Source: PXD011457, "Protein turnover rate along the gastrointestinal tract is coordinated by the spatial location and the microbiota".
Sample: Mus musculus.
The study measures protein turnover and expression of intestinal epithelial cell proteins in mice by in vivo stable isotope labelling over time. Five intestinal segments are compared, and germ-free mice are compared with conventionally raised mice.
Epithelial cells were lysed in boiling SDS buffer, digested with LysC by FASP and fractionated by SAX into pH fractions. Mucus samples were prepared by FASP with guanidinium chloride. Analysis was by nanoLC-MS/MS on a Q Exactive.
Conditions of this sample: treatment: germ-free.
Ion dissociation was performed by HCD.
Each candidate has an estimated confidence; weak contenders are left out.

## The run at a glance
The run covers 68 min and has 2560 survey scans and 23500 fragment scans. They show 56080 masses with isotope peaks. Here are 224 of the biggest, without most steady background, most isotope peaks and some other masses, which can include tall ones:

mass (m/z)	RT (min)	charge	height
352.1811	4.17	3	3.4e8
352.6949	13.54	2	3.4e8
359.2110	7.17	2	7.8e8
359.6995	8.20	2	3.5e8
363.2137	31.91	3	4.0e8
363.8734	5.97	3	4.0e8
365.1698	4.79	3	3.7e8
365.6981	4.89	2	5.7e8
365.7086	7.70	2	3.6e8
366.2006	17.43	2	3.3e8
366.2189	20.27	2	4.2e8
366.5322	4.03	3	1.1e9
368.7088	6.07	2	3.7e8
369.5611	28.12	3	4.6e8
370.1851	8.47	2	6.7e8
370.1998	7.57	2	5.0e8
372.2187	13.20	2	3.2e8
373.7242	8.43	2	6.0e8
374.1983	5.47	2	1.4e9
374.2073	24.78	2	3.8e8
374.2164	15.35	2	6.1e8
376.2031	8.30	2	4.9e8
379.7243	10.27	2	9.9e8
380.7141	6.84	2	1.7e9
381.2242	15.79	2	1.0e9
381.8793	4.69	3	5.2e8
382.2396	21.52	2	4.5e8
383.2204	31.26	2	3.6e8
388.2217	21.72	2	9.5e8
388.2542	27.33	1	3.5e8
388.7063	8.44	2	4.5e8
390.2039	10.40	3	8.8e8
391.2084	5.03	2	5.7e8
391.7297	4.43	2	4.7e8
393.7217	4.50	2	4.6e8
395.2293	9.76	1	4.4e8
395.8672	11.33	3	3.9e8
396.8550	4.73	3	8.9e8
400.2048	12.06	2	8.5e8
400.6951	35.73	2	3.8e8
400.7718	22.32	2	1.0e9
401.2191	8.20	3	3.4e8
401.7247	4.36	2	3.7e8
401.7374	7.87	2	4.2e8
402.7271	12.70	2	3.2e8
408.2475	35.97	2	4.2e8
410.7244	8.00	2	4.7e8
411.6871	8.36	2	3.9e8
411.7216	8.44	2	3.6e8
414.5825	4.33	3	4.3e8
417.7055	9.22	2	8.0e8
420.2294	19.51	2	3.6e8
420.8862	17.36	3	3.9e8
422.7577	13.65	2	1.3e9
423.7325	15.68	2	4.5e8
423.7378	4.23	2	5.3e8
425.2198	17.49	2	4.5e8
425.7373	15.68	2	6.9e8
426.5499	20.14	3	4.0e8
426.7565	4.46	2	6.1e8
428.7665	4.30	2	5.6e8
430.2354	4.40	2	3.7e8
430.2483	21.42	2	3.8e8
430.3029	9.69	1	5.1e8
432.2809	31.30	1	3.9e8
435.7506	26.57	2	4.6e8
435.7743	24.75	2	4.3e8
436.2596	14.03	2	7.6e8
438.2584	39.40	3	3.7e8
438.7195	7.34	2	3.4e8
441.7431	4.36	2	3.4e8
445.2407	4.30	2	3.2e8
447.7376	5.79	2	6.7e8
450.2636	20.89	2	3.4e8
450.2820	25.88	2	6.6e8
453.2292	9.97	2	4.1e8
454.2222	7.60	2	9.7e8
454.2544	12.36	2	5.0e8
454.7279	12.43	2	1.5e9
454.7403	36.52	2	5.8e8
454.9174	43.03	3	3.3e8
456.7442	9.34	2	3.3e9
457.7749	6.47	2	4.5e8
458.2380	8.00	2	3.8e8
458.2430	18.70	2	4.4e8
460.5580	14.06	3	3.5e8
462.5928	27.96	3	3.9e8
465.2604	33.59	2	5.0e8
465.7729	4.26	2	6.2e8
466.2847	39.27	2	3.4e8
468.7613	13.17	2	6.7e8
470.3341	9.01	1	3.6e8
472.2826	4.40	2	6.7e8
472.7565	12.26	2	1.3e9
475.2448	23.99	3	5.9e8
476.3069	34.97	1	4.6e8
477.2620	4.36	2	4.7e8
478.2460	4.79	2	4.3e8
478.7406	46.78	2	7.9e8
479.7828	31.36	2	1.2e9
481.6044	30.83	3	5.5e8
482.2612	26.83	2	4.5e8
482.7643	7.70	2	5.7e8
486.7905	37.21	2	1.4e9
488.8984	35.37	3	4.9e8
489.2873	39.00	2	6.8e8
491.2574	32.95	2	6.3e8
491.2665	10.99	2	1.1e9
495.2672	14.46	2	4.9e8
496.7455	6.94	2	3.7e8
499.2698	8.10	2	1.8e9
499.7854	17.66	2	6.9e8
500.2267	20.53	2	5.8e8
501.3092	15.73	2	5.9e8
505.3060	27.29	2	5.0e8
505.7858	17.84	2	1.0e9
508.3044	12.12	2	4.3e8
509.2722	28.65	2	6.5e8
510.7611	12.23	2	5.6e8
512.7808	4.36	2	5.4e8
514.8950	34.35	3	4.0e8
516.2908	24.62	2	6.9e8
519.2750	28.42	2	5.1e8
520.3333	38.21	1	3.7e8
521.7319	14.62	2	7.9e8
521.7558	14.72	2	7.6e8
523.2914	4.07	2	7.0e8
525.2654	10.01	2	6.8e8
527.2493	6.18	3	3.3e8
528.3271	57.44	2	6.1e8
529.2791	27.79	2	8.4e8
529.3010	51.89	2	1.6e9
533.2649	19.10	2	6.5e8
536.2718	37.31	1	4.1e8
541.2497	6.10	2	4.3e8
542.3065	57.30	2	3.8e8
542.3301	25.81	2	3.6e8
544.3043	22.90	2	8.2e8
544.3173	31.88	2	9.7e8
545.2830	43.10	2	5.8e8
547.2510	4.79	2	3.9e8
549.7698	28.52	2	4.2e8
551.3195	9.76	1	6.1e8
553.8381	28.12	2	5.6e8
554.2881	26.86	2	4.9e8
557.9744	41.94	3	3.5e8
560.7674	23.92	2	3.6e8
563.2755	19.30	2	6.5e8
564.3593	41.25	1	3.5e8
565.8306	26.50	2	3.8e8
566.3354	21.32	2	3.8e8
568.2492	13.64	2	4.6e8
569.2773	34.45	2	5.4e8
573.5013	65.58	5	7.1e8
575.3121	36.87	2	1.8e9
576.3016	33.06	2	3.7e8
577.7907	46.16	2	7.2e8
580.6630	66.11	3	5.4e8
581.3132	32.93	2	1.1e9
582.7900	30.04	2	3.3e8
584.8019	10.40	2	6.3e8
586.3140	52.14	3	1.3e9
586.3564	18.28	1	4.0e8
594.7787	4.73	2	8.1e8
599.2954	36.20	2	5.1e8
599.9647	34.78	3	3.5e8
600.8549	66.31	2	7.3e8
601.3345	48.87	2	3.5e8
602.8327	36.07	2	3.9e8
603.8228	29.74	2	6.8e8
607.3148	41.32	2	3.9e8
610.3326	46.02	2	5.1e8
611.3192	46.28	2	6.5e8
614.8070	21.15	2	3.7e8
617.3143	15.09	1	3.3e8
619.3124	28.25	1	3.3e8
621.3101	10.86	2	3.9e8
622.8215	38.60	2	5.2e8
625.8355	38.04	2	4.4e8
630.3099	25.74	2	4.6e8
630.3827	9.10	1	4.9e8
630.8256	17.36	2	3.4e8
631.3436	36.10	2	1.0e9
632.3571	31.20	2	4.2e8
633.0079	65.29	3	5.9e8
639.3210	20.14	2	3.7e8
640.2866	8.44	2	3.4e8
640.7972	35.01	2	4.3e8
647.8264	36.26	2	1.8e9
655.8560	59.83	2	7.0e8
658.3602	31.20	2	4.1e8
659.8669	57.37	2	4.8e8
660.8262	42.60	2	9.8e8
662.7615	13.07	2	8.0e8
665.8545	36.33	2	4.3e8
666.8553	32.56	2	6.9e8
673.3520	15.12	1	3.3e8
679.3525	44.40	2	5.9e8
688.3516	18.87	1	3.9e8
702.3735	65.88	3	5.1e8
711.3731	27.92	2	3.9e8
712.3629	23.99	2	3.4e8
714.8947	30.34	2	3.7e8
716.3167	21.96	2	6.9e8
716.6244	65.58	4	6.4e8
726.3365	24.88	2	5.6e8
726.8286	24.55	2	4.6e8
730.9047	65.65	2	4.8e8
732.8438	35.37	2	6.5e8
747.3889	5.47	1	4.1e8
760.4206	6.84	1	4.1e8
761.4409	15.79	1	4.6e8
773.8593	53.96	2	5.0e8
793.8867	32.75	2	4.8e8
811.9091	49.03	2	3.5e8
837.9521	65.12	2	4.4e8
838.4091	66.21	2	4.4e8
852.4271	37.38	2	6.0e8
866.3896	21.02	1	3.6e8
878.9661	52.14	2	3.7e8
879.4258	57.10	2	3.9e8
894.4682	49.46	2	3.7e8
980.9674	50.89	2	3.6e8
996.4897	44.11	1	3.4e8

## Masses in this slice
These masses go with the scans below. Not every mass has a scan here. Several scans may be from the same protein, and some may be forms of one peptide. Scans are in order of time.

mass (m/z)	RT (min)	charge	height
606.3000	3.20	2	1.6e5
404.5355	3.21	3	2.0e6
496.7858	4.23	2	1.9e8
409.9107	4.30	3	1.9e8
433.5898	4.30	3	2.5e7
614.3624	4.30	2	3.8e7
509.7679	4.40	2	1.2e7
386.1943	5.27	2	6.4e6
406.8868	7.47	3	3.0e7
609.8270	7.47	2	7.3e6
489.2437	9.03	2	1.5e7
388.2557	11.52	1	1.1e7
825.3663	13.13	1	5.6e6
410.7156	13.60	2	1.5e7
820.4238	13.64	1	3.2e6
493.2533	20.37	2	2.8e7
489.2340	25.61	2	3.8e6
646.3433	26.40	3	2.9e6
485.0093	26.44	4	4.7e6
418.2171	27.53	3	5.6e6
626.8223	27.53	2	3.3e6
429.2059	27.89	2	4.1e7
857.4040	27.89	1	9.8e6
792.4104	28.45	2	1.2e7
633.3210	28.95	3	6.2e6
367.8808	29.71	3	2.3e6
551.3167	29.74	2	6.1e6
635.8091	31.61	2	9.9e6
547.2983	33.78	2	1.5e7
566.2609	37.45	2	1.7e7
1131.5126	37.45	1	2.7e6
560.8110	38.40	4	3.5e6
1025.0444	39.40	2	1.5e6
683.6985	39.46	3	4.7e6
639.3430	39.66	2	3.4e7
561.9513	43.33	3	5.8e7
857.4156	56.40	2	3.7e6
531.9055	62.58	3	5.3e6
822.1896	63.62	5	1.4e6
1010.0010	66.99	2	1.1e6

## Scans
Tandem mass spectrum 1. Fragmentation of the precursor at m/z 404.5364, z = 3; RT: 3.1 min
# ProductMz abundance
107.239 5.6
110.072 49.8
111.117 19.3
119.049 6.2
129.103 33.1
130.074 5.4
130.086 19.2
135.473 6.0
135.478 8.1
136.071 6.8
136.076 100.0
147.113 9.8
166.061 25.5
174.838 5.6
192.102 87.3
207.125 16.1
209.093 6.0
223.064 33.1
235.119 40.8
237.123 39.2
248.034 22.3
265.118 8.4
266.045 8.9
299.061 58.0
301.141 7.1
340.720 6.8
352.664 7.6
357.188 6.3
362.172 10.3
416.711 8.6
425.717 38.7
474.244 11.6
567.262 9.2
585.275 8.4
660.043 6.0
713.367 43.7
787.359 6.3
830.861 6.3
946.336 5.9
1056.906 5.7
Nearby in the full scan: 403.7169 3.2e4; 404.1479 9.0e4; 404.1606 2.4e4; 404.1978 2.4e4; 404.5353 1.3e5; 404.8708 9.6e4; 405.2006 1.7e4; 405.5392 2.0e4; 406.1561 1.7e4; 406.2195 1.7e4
Top hit: YTPHHRTGDK
Confidence: high, 90%
From: Glutamine--tRNA ligase (Qars1, Q8BML9)
Assigned peaks:
  110.07 imm. H
  129.10 y1-H2O+
  130.09 y1-NH3+
  136.08 imm. Y
  147.11 y1+
  207.13 internal PH-CO
  235.12 internal PH
  237.12 a2+
  265.12 b2+
  357.19 y6++
  362.17 b3+
  416.71 y7-H2O++
  425.72 y7++
  474.24 y8++
  713.37 y6+

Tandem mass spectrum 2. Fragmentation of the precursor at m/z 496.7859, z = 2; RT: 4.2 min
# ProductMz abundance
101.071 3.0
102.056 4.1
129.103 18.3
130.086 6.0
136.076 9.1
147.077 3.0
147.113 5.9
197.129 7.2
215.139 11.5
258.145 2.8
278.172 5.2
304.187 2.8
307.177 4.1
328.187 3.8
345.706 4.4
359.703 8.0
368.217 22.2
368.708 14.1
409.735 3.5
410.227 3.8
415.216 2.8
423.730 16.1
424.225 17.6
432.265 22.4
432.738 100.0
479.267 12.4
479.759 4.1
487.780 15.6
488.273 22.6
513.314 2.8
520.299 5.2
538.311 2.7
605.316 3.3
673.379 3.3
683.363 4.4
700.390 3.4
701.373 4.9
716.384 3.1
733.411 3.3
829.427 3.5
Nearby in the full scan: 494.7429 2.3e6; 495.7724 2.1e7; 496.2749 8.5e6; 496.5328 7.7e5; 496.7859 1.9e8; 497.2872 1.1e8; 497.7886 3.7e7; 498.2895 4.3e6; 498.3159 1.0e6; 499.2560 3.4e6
Top hit: EIRRYQK
Confidence: high, 95%
From: Histone H3.2 (H3c2, P84228) (or a close relative)
Assigned peaks:
  101.07 imm. Q
  102.06 a1+
  129.10 y1-H2O+
  130.09 y1-NH3+
  136.08 imm. Y
  147.11 y1+
  215.14 a2+
  258.15 y2-NH3+
  278.17 b4++
  359.70 b5++
  415.22 b6-NH3++
  423.73 b6++
  432.27 y6++
  487.78 prec-H2O++
  488.27 prec-NH3++
  538.31 b4-NH3+
  700.39 b5-H2O+
  701.37 b5-NH3+
  733.41 y5-NH3+
  829.43 b6-NH3+

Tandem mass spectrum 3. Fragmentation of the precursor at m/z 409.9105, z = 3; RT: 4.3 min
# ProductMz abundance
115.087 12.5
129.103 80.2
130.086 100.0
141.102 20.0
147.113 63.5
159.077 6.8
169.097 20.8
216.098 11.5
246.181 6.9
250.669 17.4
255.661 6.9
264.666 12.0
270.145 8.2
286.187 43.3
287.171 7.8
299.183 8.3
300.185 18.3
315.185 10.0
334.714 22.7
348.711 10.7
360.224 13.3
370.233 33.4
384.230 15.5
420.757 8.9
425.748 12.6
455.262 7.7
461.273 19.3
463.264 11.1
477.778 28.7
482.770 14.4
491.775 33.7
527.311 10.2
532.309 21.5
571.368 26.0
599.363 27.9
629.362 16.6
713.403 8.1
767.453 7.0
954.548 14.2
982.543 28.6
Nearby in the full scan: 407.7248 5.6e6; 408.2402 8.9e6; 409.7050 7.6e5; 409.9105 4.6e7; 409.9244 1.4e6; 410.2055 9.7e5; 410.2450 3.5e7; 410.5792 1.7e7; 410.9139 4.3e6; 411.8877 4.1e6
Top hit: AARK(me)SAPATGGVK
Confidence: high, 85%
Next best: another sequence or form, very low, 15%
From: Histone H3.2 (H3c2, P84228) (or a close relative)
Assigned peaks:
  115.09 a2+
  129.10 y1-H2O+
  130.09 y1-NH3+
  141.10 internal AP-CO
  147.11 y1+
  159.08 internal SA
  169.10 internal AP
  216.10 internal TGG
  246.18 y2+
  255.66 b5-H2O++
  264.67 b5++
  270.15 internal PAT
  299.18 b3+
  300.19 b6++
  315.19 y7++
  348.71 b7++
  360.22 y4+
  384.23 b8++
  425.75 b9-H2O++
  461.27 y5+
  463.26 b10++
  482.77 b11-H2O++
  491.78 b11++
  532.31 y6+
  571.37 a6+
  599.36 b6+
  629.36 y7+
  767.45 b8+
  954.55 a11+
  982.54 b11+

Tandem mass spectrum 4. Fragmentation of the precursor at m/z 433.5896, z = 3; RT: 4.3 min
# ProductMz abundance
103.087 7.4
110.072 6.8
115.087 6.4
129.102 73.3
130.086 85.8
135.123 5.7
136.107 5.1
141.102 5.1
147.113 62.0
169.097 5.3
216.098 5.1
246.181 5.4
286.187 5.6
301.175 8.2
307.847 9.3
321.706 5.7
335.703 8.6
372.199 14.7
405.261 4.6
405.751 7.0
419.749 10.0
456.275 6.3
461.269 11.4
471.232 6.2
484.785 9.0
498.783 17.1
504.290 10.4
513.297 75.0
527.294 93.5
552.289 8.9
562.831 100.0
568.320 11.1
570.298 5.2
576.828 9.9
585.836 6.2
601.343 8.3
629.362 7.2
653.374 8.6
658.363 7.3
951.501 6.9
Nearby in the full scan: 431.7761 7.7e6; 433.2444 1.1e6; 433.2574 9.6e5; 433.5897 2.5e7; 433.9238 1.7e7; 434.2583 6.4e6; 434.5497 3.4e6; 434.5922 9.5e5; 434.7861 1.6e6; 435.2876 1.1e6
Top hit: (cam)-VARKSAPATGGVK
Confidence: very low, 20%
Next best: VARK(cam)SAPATGGVK, very low, 10%; another sequence or form, moderate, 70%
Same sequence; the site is what is uncertain.
From: a variant or close relative of Histone H3.2 (H3c2, P84228), if the peptide is right
Assigned peaks, assuming the first:
  129.10 a1+
  130.09 y1-NH3+
  141.10 internal AP-CO
  147.11 y1+
  169.10 internal AP
  216.10 internal TGG
  246.18 y2+
  335.70 b6++
  419.75 b8++
  461.27 y5+
  498.78 b10++
  527.29 b11++
  562.83 y12-H2O++
  568.32 b12-NH3++
  576.83 b12++
  629.36 y7+
  653.37 b6-NH3+

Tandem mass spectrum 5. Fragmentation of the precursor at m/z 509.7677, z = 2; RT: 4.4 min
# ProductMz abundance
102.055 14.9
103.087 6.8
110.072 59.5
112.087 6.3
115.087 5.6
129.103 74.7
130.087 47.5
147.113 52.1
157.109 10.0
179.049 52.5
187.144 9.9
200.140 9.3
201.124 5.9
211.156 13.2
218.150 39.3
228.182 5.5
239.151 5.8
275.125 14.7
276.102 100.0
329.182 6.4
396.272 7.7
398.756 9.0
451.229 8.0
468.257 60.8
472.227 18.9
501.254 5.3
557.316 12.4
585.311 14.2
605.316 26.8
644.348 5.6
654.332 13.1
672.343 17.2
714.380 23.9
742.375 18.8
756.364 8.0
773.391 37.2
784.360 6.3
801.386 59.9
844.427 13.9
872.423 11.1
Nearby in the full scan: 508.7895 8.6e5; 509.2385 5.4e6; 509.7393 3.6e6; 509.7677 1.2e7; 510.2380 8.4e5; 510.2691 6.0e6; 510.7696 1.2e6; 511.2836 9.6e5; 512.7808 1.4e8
Top hit: RNNSISEAK
Confidence: very high, 99%
From: 1-phosphatidylinositol 4,5-bisphosphate phosphodiesterase beta-3 (Plcb3, P51432)
Assigned peaks:
  102.06 imm. E
  112.09 imm. R-NH3
  129.10 y1-H2O+
  130.09 y1-NH3+
  147.11 y1+
  200.14 y2-H2O+
  201.12 y2-NH3+
  218.15 y2+
  329.18 y3-H2O+
  472.23 b4+
  501.25 prec-NH3++
  557.32 a5+
  585.31 b5+
  644.35 a6+
  654.33 b6-H2O+
  672.34 b6+
  773.39 a7+
  784.36 b7-NH3+
  801.39 b7+
  844.43 a8+
  872.42 b8+

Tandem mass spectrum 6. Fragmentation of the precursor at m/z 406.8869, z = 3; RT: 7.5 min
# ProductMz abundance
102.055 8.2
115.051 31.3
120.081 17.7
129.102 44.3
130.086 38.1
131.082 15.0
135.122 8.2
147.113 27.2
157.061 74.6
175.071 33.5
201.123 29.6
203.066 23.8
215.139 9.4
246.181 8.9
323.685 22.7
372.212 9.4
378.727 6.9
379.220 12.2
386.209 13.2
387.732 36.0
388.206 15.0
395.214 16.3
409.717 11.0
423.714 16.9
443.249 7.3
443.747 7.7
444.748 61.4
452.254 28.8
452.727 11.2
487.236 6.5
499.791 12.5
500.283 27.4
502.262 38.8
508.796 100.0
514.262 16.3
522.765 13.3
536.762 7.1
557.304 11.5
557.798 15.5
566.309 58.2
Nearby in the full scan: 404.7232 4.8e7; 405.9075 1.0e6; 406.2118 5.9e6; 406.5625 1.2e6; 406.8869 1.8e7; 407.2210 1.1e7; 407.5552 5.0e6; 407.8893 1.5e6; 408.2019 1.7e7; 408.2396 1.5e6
Top hit: SDLESRREVK
Confidence: very high, 99%
From: Ras-related protein Rab-2A (Rab2a, P53994)
Assigned peaks:
  102.06 imm. E
  129.10 y1-H2O+
  130.09 y1-NH3+
  147.11 y1+
  175.07 a2+
  203.07 b2+
  246.18 y2+
  378.73 y6-H2O++
  379.22 y6-NH3++
  387.73 y6++
  443.25 y7-H2O++
  443.75 y7-H2O++ iso1
  452.25 y7++
  487.24 b8++
  499.79 y8-H2O++
  500.28 y8-NH3++
  508.80 y8++
  557.30 y9-H2O++
  557.80 y9-NH3++
  566.31 y9++

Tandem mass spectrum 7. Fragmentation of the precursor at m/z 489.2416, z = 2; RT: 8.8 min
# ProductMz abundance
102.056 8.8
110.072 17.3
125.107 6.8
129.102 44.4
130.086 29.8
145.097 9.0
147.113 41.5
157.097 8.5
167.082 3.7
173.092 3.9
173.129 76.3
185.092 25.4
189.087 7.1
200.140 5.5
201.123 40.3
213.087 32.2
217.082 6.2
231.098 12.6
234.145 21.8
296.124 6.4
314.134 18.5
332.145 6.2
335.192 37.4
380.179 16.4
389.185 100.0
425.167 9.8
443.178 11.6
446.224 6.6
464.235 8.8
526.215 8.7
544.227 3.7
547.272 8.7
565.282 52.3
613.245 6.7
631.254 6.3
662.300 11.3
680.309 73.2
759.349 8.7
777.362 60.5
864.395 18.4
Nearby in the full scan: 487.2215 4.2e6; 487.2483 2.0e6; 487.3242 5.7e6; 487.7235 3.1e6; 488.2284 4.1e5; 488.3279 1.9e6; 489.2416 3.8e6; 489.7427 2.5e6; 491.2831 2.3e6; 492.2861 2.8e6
Top hit: ISPDTETSK
Confidence: very high, 99%
From: Trans-Golgi network integral membrane protein 1 (Tgoln1, Q62313)
Assigned peaks:
  102.06 imm. E
  129.10 y1-H2O+
  130.09 y1-NH3+
  147.11 y1+
  157.10 internal SP-CO
  167.08 internal SP-H2O
  173.13 a2+
  185.09 internal SP
  189.09 internal TS
  201.12 b2+
  213.09 internal PD
  217.08 internal DT
  231.10 internal TE
  234.15 y2+
  296.12 internal PDT-H2O
  314.13 internal PDT
  332.15 y6-NH3++
  335.19 y3+
  380.18 y7-H2O++
  389.19 y7++
  443.18 internal PDTE
  446.22 y4-H2O+
  464.24 y4+
  544.23 internal PDTET
  547.27 y5-H2O+
  565.28 y5+
  631.25 internal PDTETS
  662.30 y6-H2O+
  680.31 y6+
  759.35 y7-H2O+
  777.36 y7+
  864.40 y8+

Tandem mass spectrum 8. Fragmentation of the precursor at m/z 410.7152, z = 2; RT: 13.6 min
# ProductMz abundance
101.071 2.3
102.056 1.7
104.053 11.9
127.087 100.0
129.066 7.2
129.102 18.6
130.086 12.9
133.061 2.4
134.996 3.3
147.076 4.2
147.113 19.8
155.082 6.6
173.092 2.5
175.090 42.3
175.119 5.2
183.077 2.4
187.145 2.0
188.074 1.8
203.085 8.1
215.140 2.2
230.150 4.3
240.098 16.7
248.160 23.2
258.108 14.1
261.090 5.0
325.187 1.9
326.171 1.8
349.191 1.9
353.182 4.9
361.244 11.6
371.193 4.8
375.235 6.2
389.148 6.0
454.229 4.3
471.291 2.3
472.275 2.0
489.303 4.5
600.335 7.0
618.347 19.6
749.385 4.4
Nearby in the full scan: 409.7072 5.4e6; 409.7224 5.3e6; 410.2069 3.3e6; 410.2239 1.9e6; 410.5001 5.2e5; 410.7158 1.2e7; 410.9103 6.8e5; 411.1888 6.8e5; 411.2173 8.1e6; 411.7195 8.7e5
Top hit: AMEQLTK
Confidence: very high, 99%
From: 1-phosphatidylinositol 4,5-bisphosphate phosphodiesterase beta-3 (Plcb3, P51432)
Assigned peaks:
  101.07 imm. Q
  102.06 imm. E
  104.05 imm. M
  129.10 y1-H2O+
  130.09 y1-NH3+
  147.11 y1+
  175.09 a2+
  187.15 internal LT-CO
  203.09 b2+
  215.14 internal LT
  230.15 y2-H2O+
  240.10 internal EQ-H2O
  248.16 y2+
  258.11 internal EQ
  261.09 internal ME
  353.18 internal EQL-H2O
  361.24 y3+
  371.19 internal EQL
  389.15 internal MEQ
  471.29 y4-H2O+
  472.28 y4-NH3+
  489.30 y4+
  600.34 y5-H2O+
  618.35 y5+
  749.39 y6+

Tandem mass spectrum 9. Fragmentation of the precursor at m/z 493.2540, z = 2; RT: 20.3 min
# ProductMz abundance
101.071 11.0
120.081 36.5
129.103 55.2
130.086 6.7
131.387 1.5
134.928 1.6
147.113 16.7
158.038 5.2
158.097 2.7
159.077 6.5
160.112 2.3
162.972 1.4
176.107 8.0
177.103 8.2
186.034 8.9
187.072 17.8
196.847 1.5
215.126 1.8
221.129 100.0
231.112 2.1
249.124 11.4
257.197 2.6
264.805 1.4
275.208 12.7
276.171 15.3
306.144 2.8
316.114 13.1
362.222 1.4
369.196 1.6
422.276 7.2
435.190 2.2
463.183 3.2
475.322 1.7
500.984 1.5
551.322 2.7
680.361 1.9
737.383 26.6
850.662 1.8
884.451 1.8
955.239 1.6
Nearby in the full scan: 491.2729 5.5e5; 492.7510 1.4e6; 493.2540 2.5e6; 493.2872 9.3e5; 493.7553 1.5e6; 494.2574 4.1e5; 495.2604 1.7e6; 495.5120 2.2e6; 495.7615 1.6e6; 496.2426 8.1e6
Top hit: TFGEEFKK
Confidence: very high, 99%
From: Chloride anion exchanger (Slc26a3, Q9WVC8)
Assigned peaks:
  120.08 imm. F
  129.10 y1-H2O+
  130.09 y1-NH3+
  147.11 y1+
  159.08 internal GE-CO
  187.07 internal GE
  221.13 a2+
  231.11 b2-H2O+
  249.12 b2+
  257.20 y2-H2O+
  275.21 y2+
  276.17 internal FK
  306.14 b3+
  316.11 internal GEE
  369.20 y6++
  422.28 y3+
  435.19 b4+
  463.18 internal FGEE
  551.32 y4+
  680.36 y5+
  737.38 y6+
  884.45 y7+

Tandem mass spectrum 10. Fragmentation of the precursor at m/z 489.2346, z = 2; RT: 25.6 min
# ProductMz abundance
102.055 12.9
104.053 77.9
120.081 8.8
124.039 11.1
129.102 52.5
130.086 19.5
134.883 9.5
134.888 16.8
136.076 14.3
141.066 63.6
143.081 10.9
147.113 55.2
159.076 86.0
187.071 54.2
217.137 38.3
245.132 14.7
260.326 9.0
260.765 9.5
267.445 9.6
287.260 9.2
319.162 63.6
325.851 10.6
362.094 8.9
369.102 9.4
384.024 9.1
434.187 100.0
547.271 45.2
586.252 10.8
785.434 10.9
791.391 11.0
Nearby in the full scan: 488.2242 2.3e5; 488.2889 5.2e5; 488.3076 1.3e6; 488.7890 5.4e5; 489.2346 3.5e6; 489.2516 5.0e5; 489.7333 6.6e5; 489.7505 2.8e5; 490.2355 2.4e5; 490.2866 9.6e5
Top hit: GEMLLN(deam)GDK
Confidence: very high, 99%
From: Queuosine 5'-phosphate N-glycosylase/hydrolase (QNG1, G3X8U3)
Assigned peaks:
  102.06 imm. E
  104.05 imm. M
  129.10 y1-H2O+
  130.09 y1-NH3+
  147.11 y1+
  159.08 a2+
  187.07 b2+
  217.14 internal ML-CO
  245.13 internal ML
  319.16 y3+
  434.19 y4+
  547.27 y5+
  791.39 y7+

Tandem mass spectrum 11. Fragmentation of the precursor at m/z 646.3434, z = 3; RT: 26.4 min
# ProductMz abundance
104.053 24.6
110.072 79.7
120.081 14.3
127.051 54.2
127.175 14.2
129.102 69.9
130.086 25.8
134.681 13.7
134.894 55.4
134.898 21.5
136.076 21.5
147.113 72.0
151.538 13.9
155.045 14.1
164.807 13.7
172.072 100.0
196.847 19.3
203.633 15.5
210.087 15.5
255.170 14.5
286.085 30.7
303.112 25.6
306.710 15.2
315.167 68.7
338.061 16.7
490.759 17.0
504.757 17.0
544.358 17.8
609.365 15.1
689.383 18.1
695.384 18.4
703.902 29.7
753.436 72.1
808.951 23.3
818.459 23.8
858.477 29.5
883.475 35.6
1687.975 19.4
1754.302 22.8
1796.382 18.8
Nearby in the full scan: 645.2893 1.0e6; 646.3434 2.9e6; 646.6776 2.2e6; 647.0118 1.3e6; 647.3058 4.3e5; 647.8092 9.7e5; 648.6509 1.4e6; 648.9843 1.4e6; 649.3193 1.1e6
Top hit: GNMEVARIHAENAIRQK
Confidence: very high, 99%
From: Charged multivesicular body protein 1B1 (Chmp1b1, Q99LU0)
Assigned peaks:
  104.05 imm. M
  110.07 imm. H
  129.10 y1-H2O+
  130.09 y1-NH3+
  147.11 y1+
  155.05 b2-NH3+
  172.07 b2+
  286.09 b3-NH3+
  303.11 b3+
  504.76 b9++
  544.36 y4+
  695.38 y12-NH3++
  703.90 y12++
  753.44 y13++
  808.95 y14-H2O++
  858.48 y7+
  883.48 y15++

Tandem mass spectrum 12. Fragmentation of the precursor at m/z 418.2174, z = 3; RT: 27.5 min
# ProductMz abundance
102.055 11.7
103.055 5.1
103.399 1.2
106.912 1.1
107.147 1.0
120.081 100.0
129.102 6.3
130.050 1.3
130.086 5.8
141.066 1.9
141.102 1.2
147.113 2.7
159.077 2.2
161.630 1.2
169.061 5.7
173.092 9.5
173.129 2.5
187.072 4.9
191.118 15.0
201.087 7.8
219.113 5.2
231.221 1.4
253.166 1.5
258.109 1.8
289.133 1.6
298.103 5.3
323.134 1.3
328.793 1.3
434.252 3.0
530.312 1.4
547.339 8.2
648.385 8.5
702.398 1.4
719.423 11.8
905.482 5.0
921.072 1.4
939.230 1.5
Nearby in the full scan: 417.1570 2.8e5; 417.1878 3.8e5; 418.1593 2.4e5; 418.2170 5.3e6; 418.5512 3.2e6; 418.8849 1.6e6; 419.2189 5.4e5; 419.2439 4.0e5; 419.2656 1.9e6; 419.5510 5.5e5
Top hit: FAEGEATLRMK
Confidence: very high, 99%
From: Glutamine--tRNA ligase (Qars1, Q8BML9)
Assigned peaks:
  102.06 imm. E
  120.08 imm. F
  129.10 y1-H2O+
  130.09 y1-NH3+
  147.11 y1+
  159.08 internal EG-CO
  169.06 internal EG-H2O
  173.09 internal AT
  187.07 internal EG
  191.12 a2+
  201.09 internal AE
  219.11 b2+
  258.11 internal AEG
  434.25 y3+
  530.31 y4-NH3+
  547.34 y4+
  648.39 y5+
  702.40 y6-NH3+
  719.42 y6+
  905.48 y8+

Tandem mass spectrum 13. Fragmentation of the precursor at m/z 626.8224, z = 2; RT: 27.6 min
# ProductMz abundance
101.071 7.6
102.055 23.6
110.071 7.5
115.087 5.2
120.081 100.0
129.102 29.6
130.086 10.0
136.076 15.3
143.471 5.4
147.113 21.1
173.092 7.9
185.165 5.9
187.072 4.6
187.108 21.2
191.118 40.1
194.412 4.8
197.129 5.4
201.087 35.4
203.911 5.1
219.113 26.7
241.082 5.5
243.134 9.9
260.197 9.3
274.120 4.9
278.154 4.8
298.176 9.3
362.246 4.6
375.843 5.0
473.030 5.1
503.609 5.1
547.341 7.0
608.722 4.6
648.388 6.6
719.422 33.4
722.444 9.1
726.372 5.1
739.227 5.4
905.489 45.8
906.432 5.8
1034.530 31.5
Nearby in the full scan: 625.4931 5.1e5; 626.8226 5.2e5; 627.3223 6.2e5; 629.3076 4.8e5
Same neutral mass as scan 12, in a different charge state and at about the same time. Shared peaks include that scan's b2+, y1+, y4+, y5+, y6+ and y8+.
Top hit: FAEGEATLRMK
Confidence: very high, 99%
From: Glutamine--tRNA ligase (Qars1, Q8BML9)
Assigned peaks:
  102.06 imm. E
  120.08 imm. F
  129.10 y1-H2O+
  130.09 y1-NH3+
  147.11 y1+
  173.09 internal AT
  187.07 internal EG
  191.12 a2+
  201.09 internal AE
  219.11 b2+
  278.15 y2+
  547.34 y4+
  648.39 y5+
  719.42 y6+
  905.49 y8+
  1034.53 y9+

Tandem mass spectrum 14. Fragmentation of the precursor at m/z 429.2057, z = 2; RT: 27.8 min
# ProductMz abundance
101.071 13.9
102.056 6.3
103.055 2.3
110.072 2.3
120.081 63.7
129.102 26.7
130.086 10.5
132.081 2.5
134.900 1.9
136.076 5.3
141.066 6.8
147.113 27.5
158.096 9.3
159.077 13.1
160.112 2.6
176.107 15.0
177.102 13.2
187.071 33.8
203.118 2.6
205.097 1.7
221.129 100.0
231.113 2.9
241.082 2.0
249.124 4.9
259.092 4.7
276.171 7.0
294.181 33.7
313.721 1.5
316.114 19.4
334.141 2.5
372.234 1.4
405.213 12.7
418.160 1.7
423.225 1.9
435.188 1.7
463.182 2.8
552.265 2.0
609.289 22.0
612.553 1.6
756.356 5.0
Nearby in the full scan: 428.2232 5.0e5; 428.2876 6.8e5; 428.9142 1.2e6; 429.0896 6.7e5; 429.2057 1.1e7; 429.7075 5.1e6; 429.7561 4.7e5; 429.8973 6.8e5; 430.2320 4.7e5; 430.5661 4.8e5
Compared with scan 9, this peptide measures about 128.10 Da lighter. Recurring here: that scan's b2+, b4+ and y1+. Shifted by that mass: scan 9's y3+ to 294.18 (y2+ here), y4+ to 423.23 (y3+ here), y5+ to 552.27 (y4+ here), y6+ to 609.29 (y5+ here), y7+ to 756.36 (y6+ here).
Top hit: TFGEEFK
Confidence: very high, 99%
From: Chloride anion exchanger (Slc26a3, Q9WVC8)
Assigned peaks:
  102.06 imm. E
  120.08 imm. F
  129.10 y1-H2O+
  130.09 y1-NH3+
  147.11 y1+
  159.08 internal GE-CO
  177.10 internal FG-CO
  187.07 internal GE
  205.10 internal FG
  221.13 a2+
  231.11 b2-H2O+
  241.08 internal EE-H2O
  249.12 b2+
  259.09 internal EE
  276.17 y2-H2O+
  294.18 y2+
  316.11 internal GEE
  334.14 internal FGE
  405.21 y3-H2O+
  423.23 y3+
  435.19 b4+
  463.18 internal FGEE
  552.27 y4+
  609.29 y5+
  756.36 y6+

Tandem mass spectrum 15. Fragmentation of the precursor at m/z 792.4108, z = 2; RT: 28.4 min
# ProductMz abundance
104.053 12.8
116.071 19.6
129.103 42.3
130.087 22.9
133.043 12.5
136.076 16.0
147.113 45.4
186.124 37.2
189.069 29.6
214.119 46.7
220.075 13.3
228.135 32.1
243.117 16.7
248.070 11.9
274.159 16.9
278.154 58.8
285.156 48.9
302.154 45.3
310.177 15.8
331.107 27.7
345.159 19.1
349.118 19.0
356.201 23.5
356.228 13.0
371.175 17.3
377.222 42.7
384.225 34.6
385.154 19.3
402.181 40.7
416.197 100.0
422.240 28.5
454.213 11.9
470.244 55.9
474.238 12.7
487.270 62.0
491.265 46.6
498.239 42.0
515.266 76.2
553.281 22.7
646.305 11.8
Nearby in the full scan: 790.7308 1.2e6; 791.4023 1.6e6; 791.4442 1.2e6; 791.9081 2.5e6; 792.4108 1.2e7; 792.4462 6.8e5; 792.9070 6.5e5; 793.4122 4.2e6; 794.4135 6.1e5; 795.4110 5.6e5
Top hit: C(cam)STLANVGRSNIYK selected as M+1
Confidence: low, 45%
Next best: another sequence or form, low, 55%
From: Chloride anion exchanger (Slc26a3, Q9WVC8), if the peptide is right
Assigned peaks:
  129.10 y1-H2O+
  130.09 y1-NH3+
  133.04 a1+
  136.08 imm. Y
  147.11 y1+
  220.08 a2+
  248.07 b2+
  310.18 y2+
  331.11 b3-H2O+
  349.12 b3+

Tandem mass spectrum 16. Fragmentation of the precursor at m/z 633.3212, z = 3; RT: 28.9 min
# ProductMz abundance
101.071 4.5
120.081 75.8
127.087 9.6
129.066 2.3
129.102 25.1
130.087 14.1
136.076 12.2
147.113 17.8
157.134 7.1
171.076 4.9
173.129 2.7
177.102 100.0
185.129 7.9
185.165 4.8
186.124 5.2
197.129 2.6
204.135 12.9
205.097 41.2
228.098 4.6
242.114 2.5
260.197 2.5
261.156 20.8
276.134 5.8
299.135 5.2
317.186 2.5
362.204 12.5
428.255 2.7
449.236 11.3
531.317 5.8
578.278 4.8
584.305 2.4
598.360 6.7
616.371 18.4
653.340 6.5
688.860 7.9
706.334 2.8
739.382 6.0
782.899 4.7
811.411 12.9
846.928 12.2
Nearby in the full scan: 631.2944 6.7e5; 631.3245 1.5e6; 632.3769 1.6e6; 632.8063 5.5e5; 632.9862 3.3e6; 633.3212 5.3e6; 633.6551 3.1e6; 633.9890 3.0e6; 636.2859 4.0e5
Top hit: GFAGSTALSRSGVQESTGGK selected as M+1
Confidence: very high, 99%
From: Chloride anion exchanger (Slc26a3, Q9WVC8)
Assigned peaks:
  101.07 imm. Q
  120.08 imm. F
  129.07 internal AG
  129.10 y1-H2O+
  130.09 y1-NH3+
  147.11 y1+
  157.13 internal AL-CO
  177.10 a2+
  185.13 internal AL
  186.12 y2-H2O+
  204.14 y2+
  205.10 b2+
  261.16 y3+
  276.13 b3+
  362.20 y4+
  449.24 y5+
  578.28 y6+
  653.34 y13++
  688.86 y14++
  706.33 y7+
  739.38 y15++
  782.90 y16++
  811.41 y17++
  846.93 y18++

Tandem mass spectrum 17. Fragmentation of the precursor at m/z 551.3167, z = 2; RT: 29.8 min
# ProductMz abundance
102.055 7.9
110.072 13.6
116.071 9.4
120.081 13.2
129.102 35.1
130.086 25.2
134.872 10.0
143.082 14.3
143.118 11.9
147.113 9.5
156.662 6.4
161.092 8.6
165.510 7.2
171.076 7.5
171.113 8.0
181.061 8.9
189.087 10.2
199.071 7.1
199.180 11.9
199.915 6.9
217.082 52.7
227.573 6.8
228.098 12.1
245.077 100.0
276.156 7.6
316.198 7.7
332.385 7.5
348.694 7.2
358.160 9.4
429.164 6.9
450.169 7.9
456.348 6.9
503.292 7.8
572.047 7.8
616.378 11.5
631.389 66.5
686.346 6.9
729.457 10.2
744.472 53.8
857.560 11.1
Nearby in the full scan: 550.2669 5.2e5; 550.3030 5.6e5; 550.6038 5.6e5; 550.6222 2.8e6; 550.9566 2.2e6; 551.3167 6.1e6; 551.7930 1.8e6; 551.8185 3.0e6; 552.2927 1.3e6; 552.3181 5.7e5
Top hit: DELLSQIRK
Confidence: very high, 98%
From: Leucine-rich repeat flightless-interacting protein 2 (Lrrfip2, Q91WK0)
Assigned peaks:
  102.06 imm. E
  129.10 y1-H2O+
  130.09 y1-NH3+
  147.11 y1+
  217.08 a2+
  245.08 b2+
  316.20 y5++
  358.16 b3+
  631.39 y5+
  744.47 y6+
  857.56 y7+

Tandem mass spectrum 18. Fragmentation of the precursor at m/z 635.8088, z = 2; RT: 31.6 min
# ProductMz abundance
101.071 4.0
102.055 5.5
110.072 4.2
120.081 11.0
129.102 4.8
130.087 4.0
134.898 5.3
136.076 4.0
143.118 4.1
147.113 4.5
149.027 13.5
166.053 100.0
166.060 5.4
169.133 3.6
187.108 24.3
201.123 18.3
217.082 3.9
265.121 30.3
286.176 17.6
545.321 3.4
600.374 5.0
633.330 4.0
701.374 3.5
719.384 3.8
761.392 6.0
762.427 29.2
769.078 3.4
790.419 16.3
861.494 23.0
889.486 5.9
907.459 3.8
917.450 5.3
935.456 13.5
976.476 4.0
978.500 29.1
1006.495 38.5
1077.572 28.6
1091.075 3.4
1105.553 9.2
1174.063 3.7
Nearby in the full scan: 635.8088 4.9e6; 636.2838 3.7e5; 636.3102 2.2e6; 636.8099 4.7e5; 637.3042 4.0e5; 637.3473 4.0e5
Top hit: TDLRFQSSAVM(ox)
Confidence: very high, 99%
From: Histone H3.2 (H3c2, P84228) (or a close relative)
Assigned peaks:
  101.07 imm. Q
  102.06 y1-CH4SO+
  120.08 imm. F
  166.05 y1+
  201.12 y2-CH4SO+
  217.08 b2+
  265.12 y2+
  545.32 internal LRFQ
  633.33 b5+
  761.39 b6+
  907.46 a8+
  917.45 b8-H2O+
  935.46 b8+
  978.50 a9+
  1006.50 b9+
  1077.57 a10+
  1105.55 b10+

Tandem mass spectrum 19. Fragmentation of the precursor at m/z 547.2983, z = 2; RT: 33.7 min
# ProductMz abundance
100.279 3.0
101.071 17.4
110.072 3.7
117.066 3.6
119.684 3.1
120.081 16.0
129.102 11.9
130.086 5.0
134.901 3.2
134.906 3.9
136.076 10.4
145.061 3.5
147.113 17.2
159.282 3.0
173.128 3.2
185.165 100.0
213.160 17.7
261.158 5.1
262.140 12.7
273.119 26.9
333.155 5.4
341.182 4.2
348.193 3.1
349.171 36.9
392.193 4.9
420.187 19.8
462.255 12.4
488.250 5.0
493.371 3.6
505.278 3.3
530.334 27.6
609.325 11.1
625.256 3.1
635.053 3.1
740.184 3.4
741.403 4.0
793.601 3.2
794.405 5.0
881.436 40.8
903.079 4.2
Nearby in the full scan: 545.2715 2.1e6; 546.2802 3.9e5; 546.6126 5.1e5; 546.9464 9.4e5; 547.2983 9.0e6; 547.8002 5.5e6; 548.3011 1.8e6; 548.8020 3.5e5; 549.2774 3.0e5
Top hit: VISGQFLSDK
Confidence: very high, 99%
From: 1-phosphatidylinositol 4,5-bisphosphate phosphodiesterase beta-3 (Plcb3, P51432)
Assigned peaks:
  101.07 imm. Q
  117.07 internal SG-CO
  120.08 imm. F
  129.10 y1-H2O+
  130.09 y1-NH3+
  145.06 internal SG
  147.11 y1+
  185.17 a2+
  213.16 b2+
  261.16 internal FL
  262.14 y2+
  273.12 internal SGQ
  333.16 internal GQF
  348.19 internal FLS
  349.17 y3+
  420.19 internal SGQF
  462.26 y4+
  609.33 y5+
  794.41 y7+
  881.44 y8+

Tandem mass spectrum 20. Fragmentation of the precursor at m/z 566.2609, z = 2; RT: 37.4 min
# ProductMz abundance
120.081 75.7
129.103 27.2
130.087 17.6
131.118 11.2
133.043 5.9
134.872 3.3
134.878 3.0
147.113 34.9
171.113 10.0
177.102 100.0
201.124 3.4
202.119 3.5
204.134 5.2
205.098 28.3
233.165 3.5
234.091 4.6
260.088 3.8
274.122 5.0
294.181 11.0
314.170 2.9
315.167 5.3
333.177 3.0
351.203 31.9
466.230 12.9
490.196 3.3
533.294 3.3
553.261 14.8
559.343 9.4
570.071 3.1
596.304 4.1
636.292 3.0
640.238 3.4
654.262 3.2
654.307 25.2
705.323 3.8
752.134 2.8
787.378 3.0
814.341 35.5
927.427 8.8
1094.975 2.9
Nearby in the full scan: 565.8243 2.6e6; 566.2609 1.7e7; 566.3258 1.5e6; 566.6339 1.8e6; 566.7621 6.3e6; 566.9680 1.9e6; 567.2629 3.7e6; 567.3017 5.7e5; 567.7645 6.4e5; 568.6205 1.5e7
Top hit: GFIC(cam)TSDGFK
Confidence: very high, 99%
From: Chloride anion exchanger (Slc26a3, Q9WVC8)
Assigned peaks:
  120.08 imm. F
  129.10 y1-H2O+
  130.09 y1-NH3+
  133.04 imm. C(cam)
  147.11 y1+
  177.10 a2+
  205.10 b2+
  260.09 internal SDG
  274.12 internal IC(cam)
  294.18 y2+
  351.20 y3+
  466.23 y4+
  553.26 y5+
  654.31 y6+
  814.34 y7+
  927.43 y8+

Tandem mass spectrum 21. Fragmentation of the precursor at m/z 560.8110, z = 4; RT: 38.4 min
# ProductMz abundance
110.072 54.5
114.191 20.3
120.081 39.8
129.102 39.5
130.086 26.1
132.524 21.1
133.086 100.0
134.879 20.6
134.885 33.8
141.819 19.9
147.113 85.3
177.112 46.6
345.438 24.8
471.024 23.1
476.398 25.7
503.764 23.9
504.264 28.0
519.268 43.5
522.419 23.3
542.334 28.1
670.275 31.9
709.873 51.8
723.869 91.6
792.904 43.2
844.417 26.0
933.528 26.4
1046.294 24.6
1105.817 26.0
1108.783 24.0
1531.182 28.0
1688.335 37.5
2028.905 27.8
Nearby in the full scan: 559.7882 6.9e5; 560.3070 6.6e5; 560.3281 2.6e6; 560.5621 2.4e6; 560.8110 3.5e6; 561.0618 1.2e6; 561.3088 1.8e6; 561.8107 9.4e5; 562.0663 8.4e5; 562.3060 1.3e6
Top hit: unassigned

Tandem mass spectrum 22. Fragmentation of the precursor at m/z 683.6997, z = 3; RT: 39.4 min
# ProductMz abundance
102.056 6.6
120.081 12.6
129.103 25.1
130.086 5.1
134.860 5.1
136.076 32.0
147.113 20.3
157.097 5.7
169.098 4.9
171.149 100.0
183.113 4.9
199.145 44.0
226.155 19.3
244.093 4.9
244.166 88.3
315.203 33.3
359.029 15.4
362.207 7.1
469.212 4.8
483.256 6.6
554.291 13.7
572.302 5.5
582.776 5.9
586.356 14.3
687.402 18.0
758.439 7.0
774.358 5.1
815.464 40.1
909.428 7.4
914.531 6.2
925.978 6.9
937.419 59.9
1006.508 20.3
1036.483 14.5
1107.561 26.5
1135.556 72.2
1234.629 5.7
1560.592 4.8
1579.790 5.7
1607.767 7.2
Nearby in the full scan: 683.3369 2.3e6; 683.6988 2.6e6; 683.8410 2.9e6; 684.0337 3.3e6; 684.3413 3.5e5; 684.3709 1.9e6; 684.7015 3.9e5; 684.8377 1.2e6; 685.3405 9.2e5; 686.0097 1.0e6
Top hit: VVYLRC(cam)TGGEVGATSALAPK
Confidence: very high, 99%
From: Large ribosomal subunit protein uL11 (Rpl12, P35979)
Assigned peaks:
  102.06 imm. E
  129.10 y1-H2O+
  130.09 y1-NH3+
  136.08 imm. Y
  147.11 y1+
  157.10 internal VG
  169.10 internal AP
  171.15 a2+
  199.15 b2+
  226.16 y2-H2O+
  244.09 internal GGE
  244.17 y2+
  315.20 y3+
  362.21 b3+
  586.36 y6+
  687.40 y7+
  758.44 y8+
  815.46 y9+
  914.53 y10+
  925.98 y18++
  1006.51 b9+
  1107.56 a10+
  1135.56 b10+
  1234.63 b11+

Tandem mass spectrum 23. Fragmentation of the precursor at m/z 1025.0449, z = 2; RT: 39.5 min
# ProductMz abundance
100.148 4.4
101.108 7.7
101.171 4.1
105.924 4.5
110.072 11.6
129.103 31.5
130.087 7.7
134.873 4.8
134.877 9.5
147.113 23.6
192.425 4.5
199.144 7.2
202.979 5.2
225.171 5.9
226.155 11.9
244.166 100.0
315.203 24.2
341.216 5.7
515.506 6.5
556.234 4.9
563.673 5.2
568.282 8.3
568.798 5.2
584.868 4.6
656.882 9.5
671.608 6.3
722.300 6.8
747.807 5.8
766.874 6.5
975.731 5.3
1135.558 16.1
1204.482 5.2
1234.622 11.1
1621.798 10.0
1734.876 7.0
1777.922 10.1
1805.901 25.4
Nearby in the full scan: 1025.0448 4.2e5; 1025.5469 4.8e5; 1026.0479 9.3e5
Same neutral mass as scan 22, at another charge and at about the same time. Recurring here: scan 22's b2+, b10+, b11+, y1+, y2+ and y3+.
Top hit: VVYLRC(cam)TGGEVGATSALAPK
Confidence: high, 90%
From: Large ribosomal subunit protein uL11 (Rpl12, P35979)
Assigned peaks:
  101.11 imm. K
  129.10 y1-H2O+
  130.09 y1-NH3+
  147.11 y1+
  199.14 b2+
  226.16 y2-H2O+
  244.17 y2+
  315.20 y3+
  568.28 b10++
  766.87 b15-H2O++
  1135.56 b10+
  1234.62 b11+
  1621.80 b16+
  1734.88 b17+

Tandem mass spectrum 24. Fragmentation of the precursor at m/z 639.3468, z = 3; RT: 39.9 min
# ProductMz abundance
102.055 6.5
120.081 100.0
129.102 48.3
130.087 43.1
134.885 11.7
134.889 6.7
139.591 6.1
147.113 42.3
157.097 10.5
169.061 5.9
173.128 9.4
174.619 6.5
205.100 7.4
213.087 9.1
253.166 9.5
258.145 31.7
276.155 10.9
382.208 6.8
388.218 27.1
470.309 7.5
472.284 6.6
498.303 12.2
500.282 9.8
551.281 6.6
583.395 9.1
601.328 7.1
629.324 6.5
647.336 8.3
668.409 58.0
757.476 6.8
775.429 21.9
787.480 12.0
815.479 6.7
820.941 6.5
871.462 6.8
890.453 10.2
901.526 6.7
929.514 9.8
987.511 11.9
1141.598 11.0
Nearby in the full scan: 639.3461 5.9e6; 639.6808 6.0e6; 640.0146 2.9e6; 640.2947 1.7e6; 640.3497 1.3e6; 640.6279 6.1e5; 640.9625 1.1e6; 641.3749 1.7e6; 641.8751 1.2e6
Top hit: IREVLGFGGPDTRLEEK
Confidence: very high, 99%
From: 1-phosphatidylinositol 4,5-bisphosphate phosphodiesterase beta-3 (Plcb3, P51432)
Assigned peaks:
  102.06 imm. E
  120.08 imm. F
  129.10 y1-H2O+
  130.09 y1-NH3+
  147.11 y1+
  213.09 internal PD
  253.17 b2-NH3+
  258.15 y2-H2O+
  276.16 y2+
  382.21 b3-NH3+
  388.22 y6++
  470.31 a4+
  498.30 b4+
  500.28 internal TRLE
  551.28 y10++
  668.41 b6+
  775.43 y6+
  787.48 a7+
  815.48 b7+
  820.94 b15++
  890.45 y7+
  901.53 a9+
  929.51 b9+
  987.51 y8+
  1141.60 b11+

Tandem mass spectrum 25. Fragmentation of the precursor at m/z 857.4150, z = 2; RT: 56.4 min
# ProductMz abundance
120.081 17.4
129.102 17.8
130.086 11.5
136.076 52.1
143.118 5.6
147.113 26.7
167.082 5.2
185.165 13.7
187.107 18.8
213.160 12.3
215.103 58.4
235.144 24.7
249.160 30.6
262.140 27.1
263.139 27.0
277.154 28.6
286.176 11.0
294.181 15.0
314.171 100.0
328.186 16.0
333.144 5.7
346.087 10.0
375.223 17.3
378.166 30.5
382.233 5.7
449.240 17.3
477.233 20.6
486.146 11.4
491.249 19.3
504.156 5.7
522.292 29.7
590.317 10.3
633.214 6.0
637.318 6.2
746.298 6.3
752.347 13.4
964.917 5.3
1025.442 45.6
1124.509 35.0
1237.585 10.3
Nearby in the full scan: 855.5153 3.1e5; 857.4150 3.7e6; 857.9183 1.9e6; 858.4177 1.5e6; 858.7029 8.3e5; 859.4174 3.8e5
Top hit: VDVYIVGTDDDFIDK
Confidence: very high, 99%
From: Chloride anion exchanger (Slc26a3, Q9WVC8)
Assigned peaks:
  120.08 imm. F
  129.10 y1-H2O+
  130.09 y1-NH3+
  136.08 imm. Y
  147.11 y1+
  185.17 internal IV-CO
  187.11 a2+
  213.16 internal IV
  215.10 b2+
  235.14 internal VY-CO
  249.16 internal YI-CO
  262.14 y2+
  263.14 internal VY
  277.15 internal YI
  286.18 a3+
  314.17 b3+
  346.09 internal DDD
  375.22 y3+
  378.17 internal DVY
  449.24 a4+
  477.23 b4+
  491.25 internal DVYI
  522.29 y4+
  590.32 b5+
  637.32 y5+
  752.35 y6+
  1025.44 y9+
  1124.51 y10+
  1237.59 y11+

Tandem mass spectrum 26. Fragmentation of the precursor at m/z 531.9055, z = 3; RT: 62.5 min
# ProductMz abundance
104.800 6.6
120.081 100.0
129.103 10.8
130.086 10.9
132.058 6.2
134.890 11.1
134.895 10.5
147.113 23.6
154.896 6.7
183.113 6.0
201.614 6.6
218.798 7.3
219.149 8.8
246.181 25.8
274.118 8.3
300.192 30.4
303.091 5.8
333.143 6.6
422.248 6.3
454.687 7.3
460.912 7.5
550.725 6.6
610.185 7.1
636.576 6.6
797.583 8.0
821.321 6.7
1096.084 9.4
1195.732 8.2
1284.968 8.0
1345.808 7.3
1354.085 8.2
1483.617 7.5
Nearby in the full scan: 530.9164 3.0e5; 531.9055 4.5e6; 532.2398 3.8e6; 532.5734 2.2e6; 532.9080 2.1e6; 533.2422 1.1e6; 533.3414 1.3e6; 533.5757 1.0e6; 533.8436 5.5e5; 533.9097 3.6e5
Top hit: none found

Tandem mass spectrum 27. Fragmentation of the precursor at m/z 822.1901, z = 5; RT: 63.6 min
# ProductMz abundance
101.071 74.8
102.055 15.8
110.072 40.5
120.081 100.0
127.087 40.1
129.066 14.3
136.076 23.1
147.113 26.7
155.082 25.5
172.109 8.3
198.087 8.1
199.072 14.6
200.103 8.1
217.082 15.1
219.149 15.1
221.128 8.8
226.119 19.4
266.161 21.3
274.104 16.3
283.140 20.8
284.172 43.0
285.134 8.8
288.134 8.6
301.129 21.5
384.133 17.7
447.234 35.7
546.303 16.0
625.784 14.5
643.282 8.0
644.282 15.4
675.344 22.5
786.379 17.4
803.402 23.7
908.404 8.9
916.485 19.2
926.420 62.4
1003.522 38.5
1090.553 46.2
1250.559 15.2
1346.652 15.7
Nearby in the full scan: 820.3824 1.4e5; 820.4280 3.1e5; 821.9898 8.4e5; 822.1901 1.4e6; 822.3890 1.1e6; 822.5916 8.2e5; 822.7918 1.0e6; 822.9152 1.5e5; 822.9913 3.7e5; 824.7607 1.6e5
Top hit: GPQLFHMDPSGTFVQC(cam)DARAIGSASEGAQSSLQEVYHK selected as M+1
Confidence: high, 90%
From: Proteasome subunit alpha type-5 (Psma5, Q9Z2U1)
Assigned peaks:
  101.07 imm. Q
  102.06 imm. E
  110.07 imm. H
  120.08 imm. F
  127.09 a2+
  129.07 internal GA
  136.08 imm. Y
  147.11 y1+
  155.08 b2+
  172.11 internal AQ-CO
  199.07 internal SE-H2O
  200.10 internal AQ
  217.08 internal SE
  226.12 internal PQ
  266.16 y2-H2O+
  274.10 internal SEG
  283.14 b3+
  284.17 y2+
  285.13 internal FH
  301.13 internal YH
  384.13 internal HMD
  447.23 y3+
  546.30 y4+
  625.78 b12-H2O++
  675.34 y5+
  786.38 y6-NH3+
  803.40 y6+
  908.40 b8-H2O+
  916.49 y7+
  926.42 b8+
  1003.52 y8+
  1090.55 y9+
  1250.56 b12-H2O+

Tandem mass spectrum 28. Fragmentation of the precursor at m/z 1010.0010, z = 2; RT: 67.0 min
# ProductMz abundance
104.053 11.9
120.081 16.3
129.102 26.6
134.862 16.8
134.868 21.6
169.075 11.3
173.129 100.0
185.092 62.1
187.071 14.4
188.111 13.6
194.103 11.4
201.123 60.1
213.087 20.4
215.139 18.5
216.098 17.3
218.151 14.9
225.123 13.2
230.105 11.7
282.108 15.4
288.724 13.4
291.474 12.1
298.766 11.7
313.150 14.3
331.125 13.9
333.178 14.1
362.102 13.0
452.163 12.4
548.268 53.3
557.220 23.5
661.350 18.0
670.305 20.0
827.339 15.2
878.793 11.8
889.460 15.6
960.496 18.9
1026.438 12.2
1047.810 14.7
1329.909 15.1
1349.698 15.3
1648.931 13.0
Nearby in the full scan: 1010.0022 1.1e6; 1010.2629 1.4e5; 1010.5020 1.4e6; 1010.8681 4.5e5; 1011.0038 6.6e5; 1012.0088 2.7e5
Top hit: DPSQELEFIADILSQDAK
Confidence: very high, 99%
From: Protein farnesyltransferase/geranylgeranyltransferase type-1 subunit alpha (Fnta, Q61239)
Assigned peaks:
  120.08 imm. F
  129.10 y1-H2O+
  185.09 a2+
  187.07 internal AD
  201.12 y2-NH3+
  213.09 b2+
  216.10 internal SQ
  218.15 y2+
  282.11 b3-H2O+
  313.15 internal PSQ
  331.13 internal SQD
  333.18 y3+
  548.27 y5+
  557.22 b5+
  661.35 y6+
  670.31 b6+
  889.46 y8+
  960.50 y9+
  1349.70 y12+

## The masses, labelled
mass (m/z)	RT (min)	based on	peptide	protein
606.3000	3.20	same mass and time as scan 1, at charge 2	YTPHHRTGDK	Qars1
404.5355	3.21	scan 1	YTPHHRTGDK	Qars1
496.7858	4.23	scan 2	EIRRYQK	H3c2 (or a close relative)
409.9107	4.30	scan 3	AARK(me)SAPATGGVK	H3c2 (or a close relative)
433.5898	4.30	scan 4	(cam)-VARKSAPATGGVK (only a guess)	a variant or close relative of H3c2, if the peptide is right
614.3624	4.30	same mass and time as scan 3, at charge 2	AARK(me)SAPATGGVK	H3c2 (or a close relative)
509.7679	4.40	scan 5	RNNSISEAK	Plcb3
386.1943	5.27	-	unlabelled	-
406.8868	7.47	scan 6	SDLESRREVK	Rab2a
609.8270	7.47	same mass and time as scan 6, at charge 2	SDLESRREVK	Rab2a
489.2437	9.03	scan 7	ISPDTETSK	Tgoln1
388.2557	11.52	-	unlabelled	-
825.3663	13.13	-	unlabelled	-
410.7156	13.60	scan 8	AMEQLTK	Plcb3
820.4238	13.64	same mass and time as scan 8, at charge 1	AMEQLTK	Plcb3
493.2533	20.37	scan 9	TFGEEFKK	Slc26a3
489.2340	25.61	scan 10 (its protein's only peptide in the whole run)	GEMLLN(deam)GDK	QNG1 (rests on one peptide)
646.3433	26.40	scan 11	GNMEVARIHAENAIRQK	Chmp1b1
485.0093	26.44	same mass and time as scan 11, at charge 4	GNMEVARIHAENAIRQK	Chmp1b1
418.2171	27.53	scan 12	FAEGEATLRMK	Qars1
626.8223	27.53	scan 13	FAEGEATLRMK	Qars1
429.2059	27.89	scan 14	TFGEEFK	Slc26a3
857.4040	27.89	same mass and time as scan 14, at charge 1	TFGEEFK	Slc26a3
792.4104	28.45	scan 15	C(cam)STLANVGRSNIYK selected as M+1 (only a guess)	Slc26a3, if the peptide is right
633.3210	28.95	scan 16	GFAGSTALSRSGVQESTGGK selected as M+1	Slc26a3
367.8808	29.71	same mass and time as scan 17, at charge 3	DELLSQIRK	Lrrfip2
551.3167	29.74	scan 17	DELLSQIRK	Lrrfip2
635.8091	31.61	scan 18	TDLRFQSSAVM(ox)	H3c2 (or a close relative)
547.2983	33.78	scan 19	VISGQFLSDK	Plcb3
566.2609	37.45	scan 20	GFIC(cam)TSDGFK	Slc26a3
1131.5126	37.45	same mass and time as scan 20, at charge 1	GFIC(cam)TSDGFK	Slc26a3
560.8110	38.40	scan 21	unlabelled	-
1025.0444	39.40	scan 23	VVYLRC(cam)TGGEVGATSALAPK	Rpl12
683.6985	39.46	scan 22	VVYLRC(cam)TGGEVGATSALAPK	Rpl12
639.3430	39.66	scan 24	IREVLGFGGPDTRLEEK	Plcb3
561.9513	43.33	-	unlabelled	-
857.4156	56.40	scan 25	VDVYIVGTDDDFIDK	Slc26a3
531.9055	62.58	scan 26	unlabelled	-
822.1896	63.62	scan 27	GPQLFHMDPSGTFVQC(cam)DARAIGSASEGAQSSLQEVYHK selected as M+1	Psma5
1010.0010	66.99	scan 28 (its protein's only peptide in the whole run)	DPSQELEFIADILSQDAK	Fnta (rests on one peptide)

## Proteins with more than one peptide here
- Scans 1, 12 and 13: 2 peptides of Glutamine--tRNA ligase (Qars1, Q8BML9). These scans cover residues 395-405 and 422-431 of its 775 residues.
- Scans 2, 3 and 18: 3 peptides of Histone H3.2 (H3c2, P84228). These scans cover residues 25-37, 51-57 and 81-91 of its 136 residues. Each could also come from a close relative. Scan 4 may belong here too.
- Scans 5, 8, 19 and 24: 4 peptides of 1-phosphatidylinositol 4,5-bisphosphate phosphodiesterase beta-3 (Plcb3, P51432). These scans cover residues 86-102, 626-632, 733-742 and 1102-1110 of its 1234 residues.
- Scans 9, 14, 16, 20 and 25: 5 peptides of Chloride anion exchanger (Slc26a3, Q9WVC8). These scans cover residues 20-27, 383-402, 586-595 and 672-686 of its 757 residues. Scan 15 may belong here too.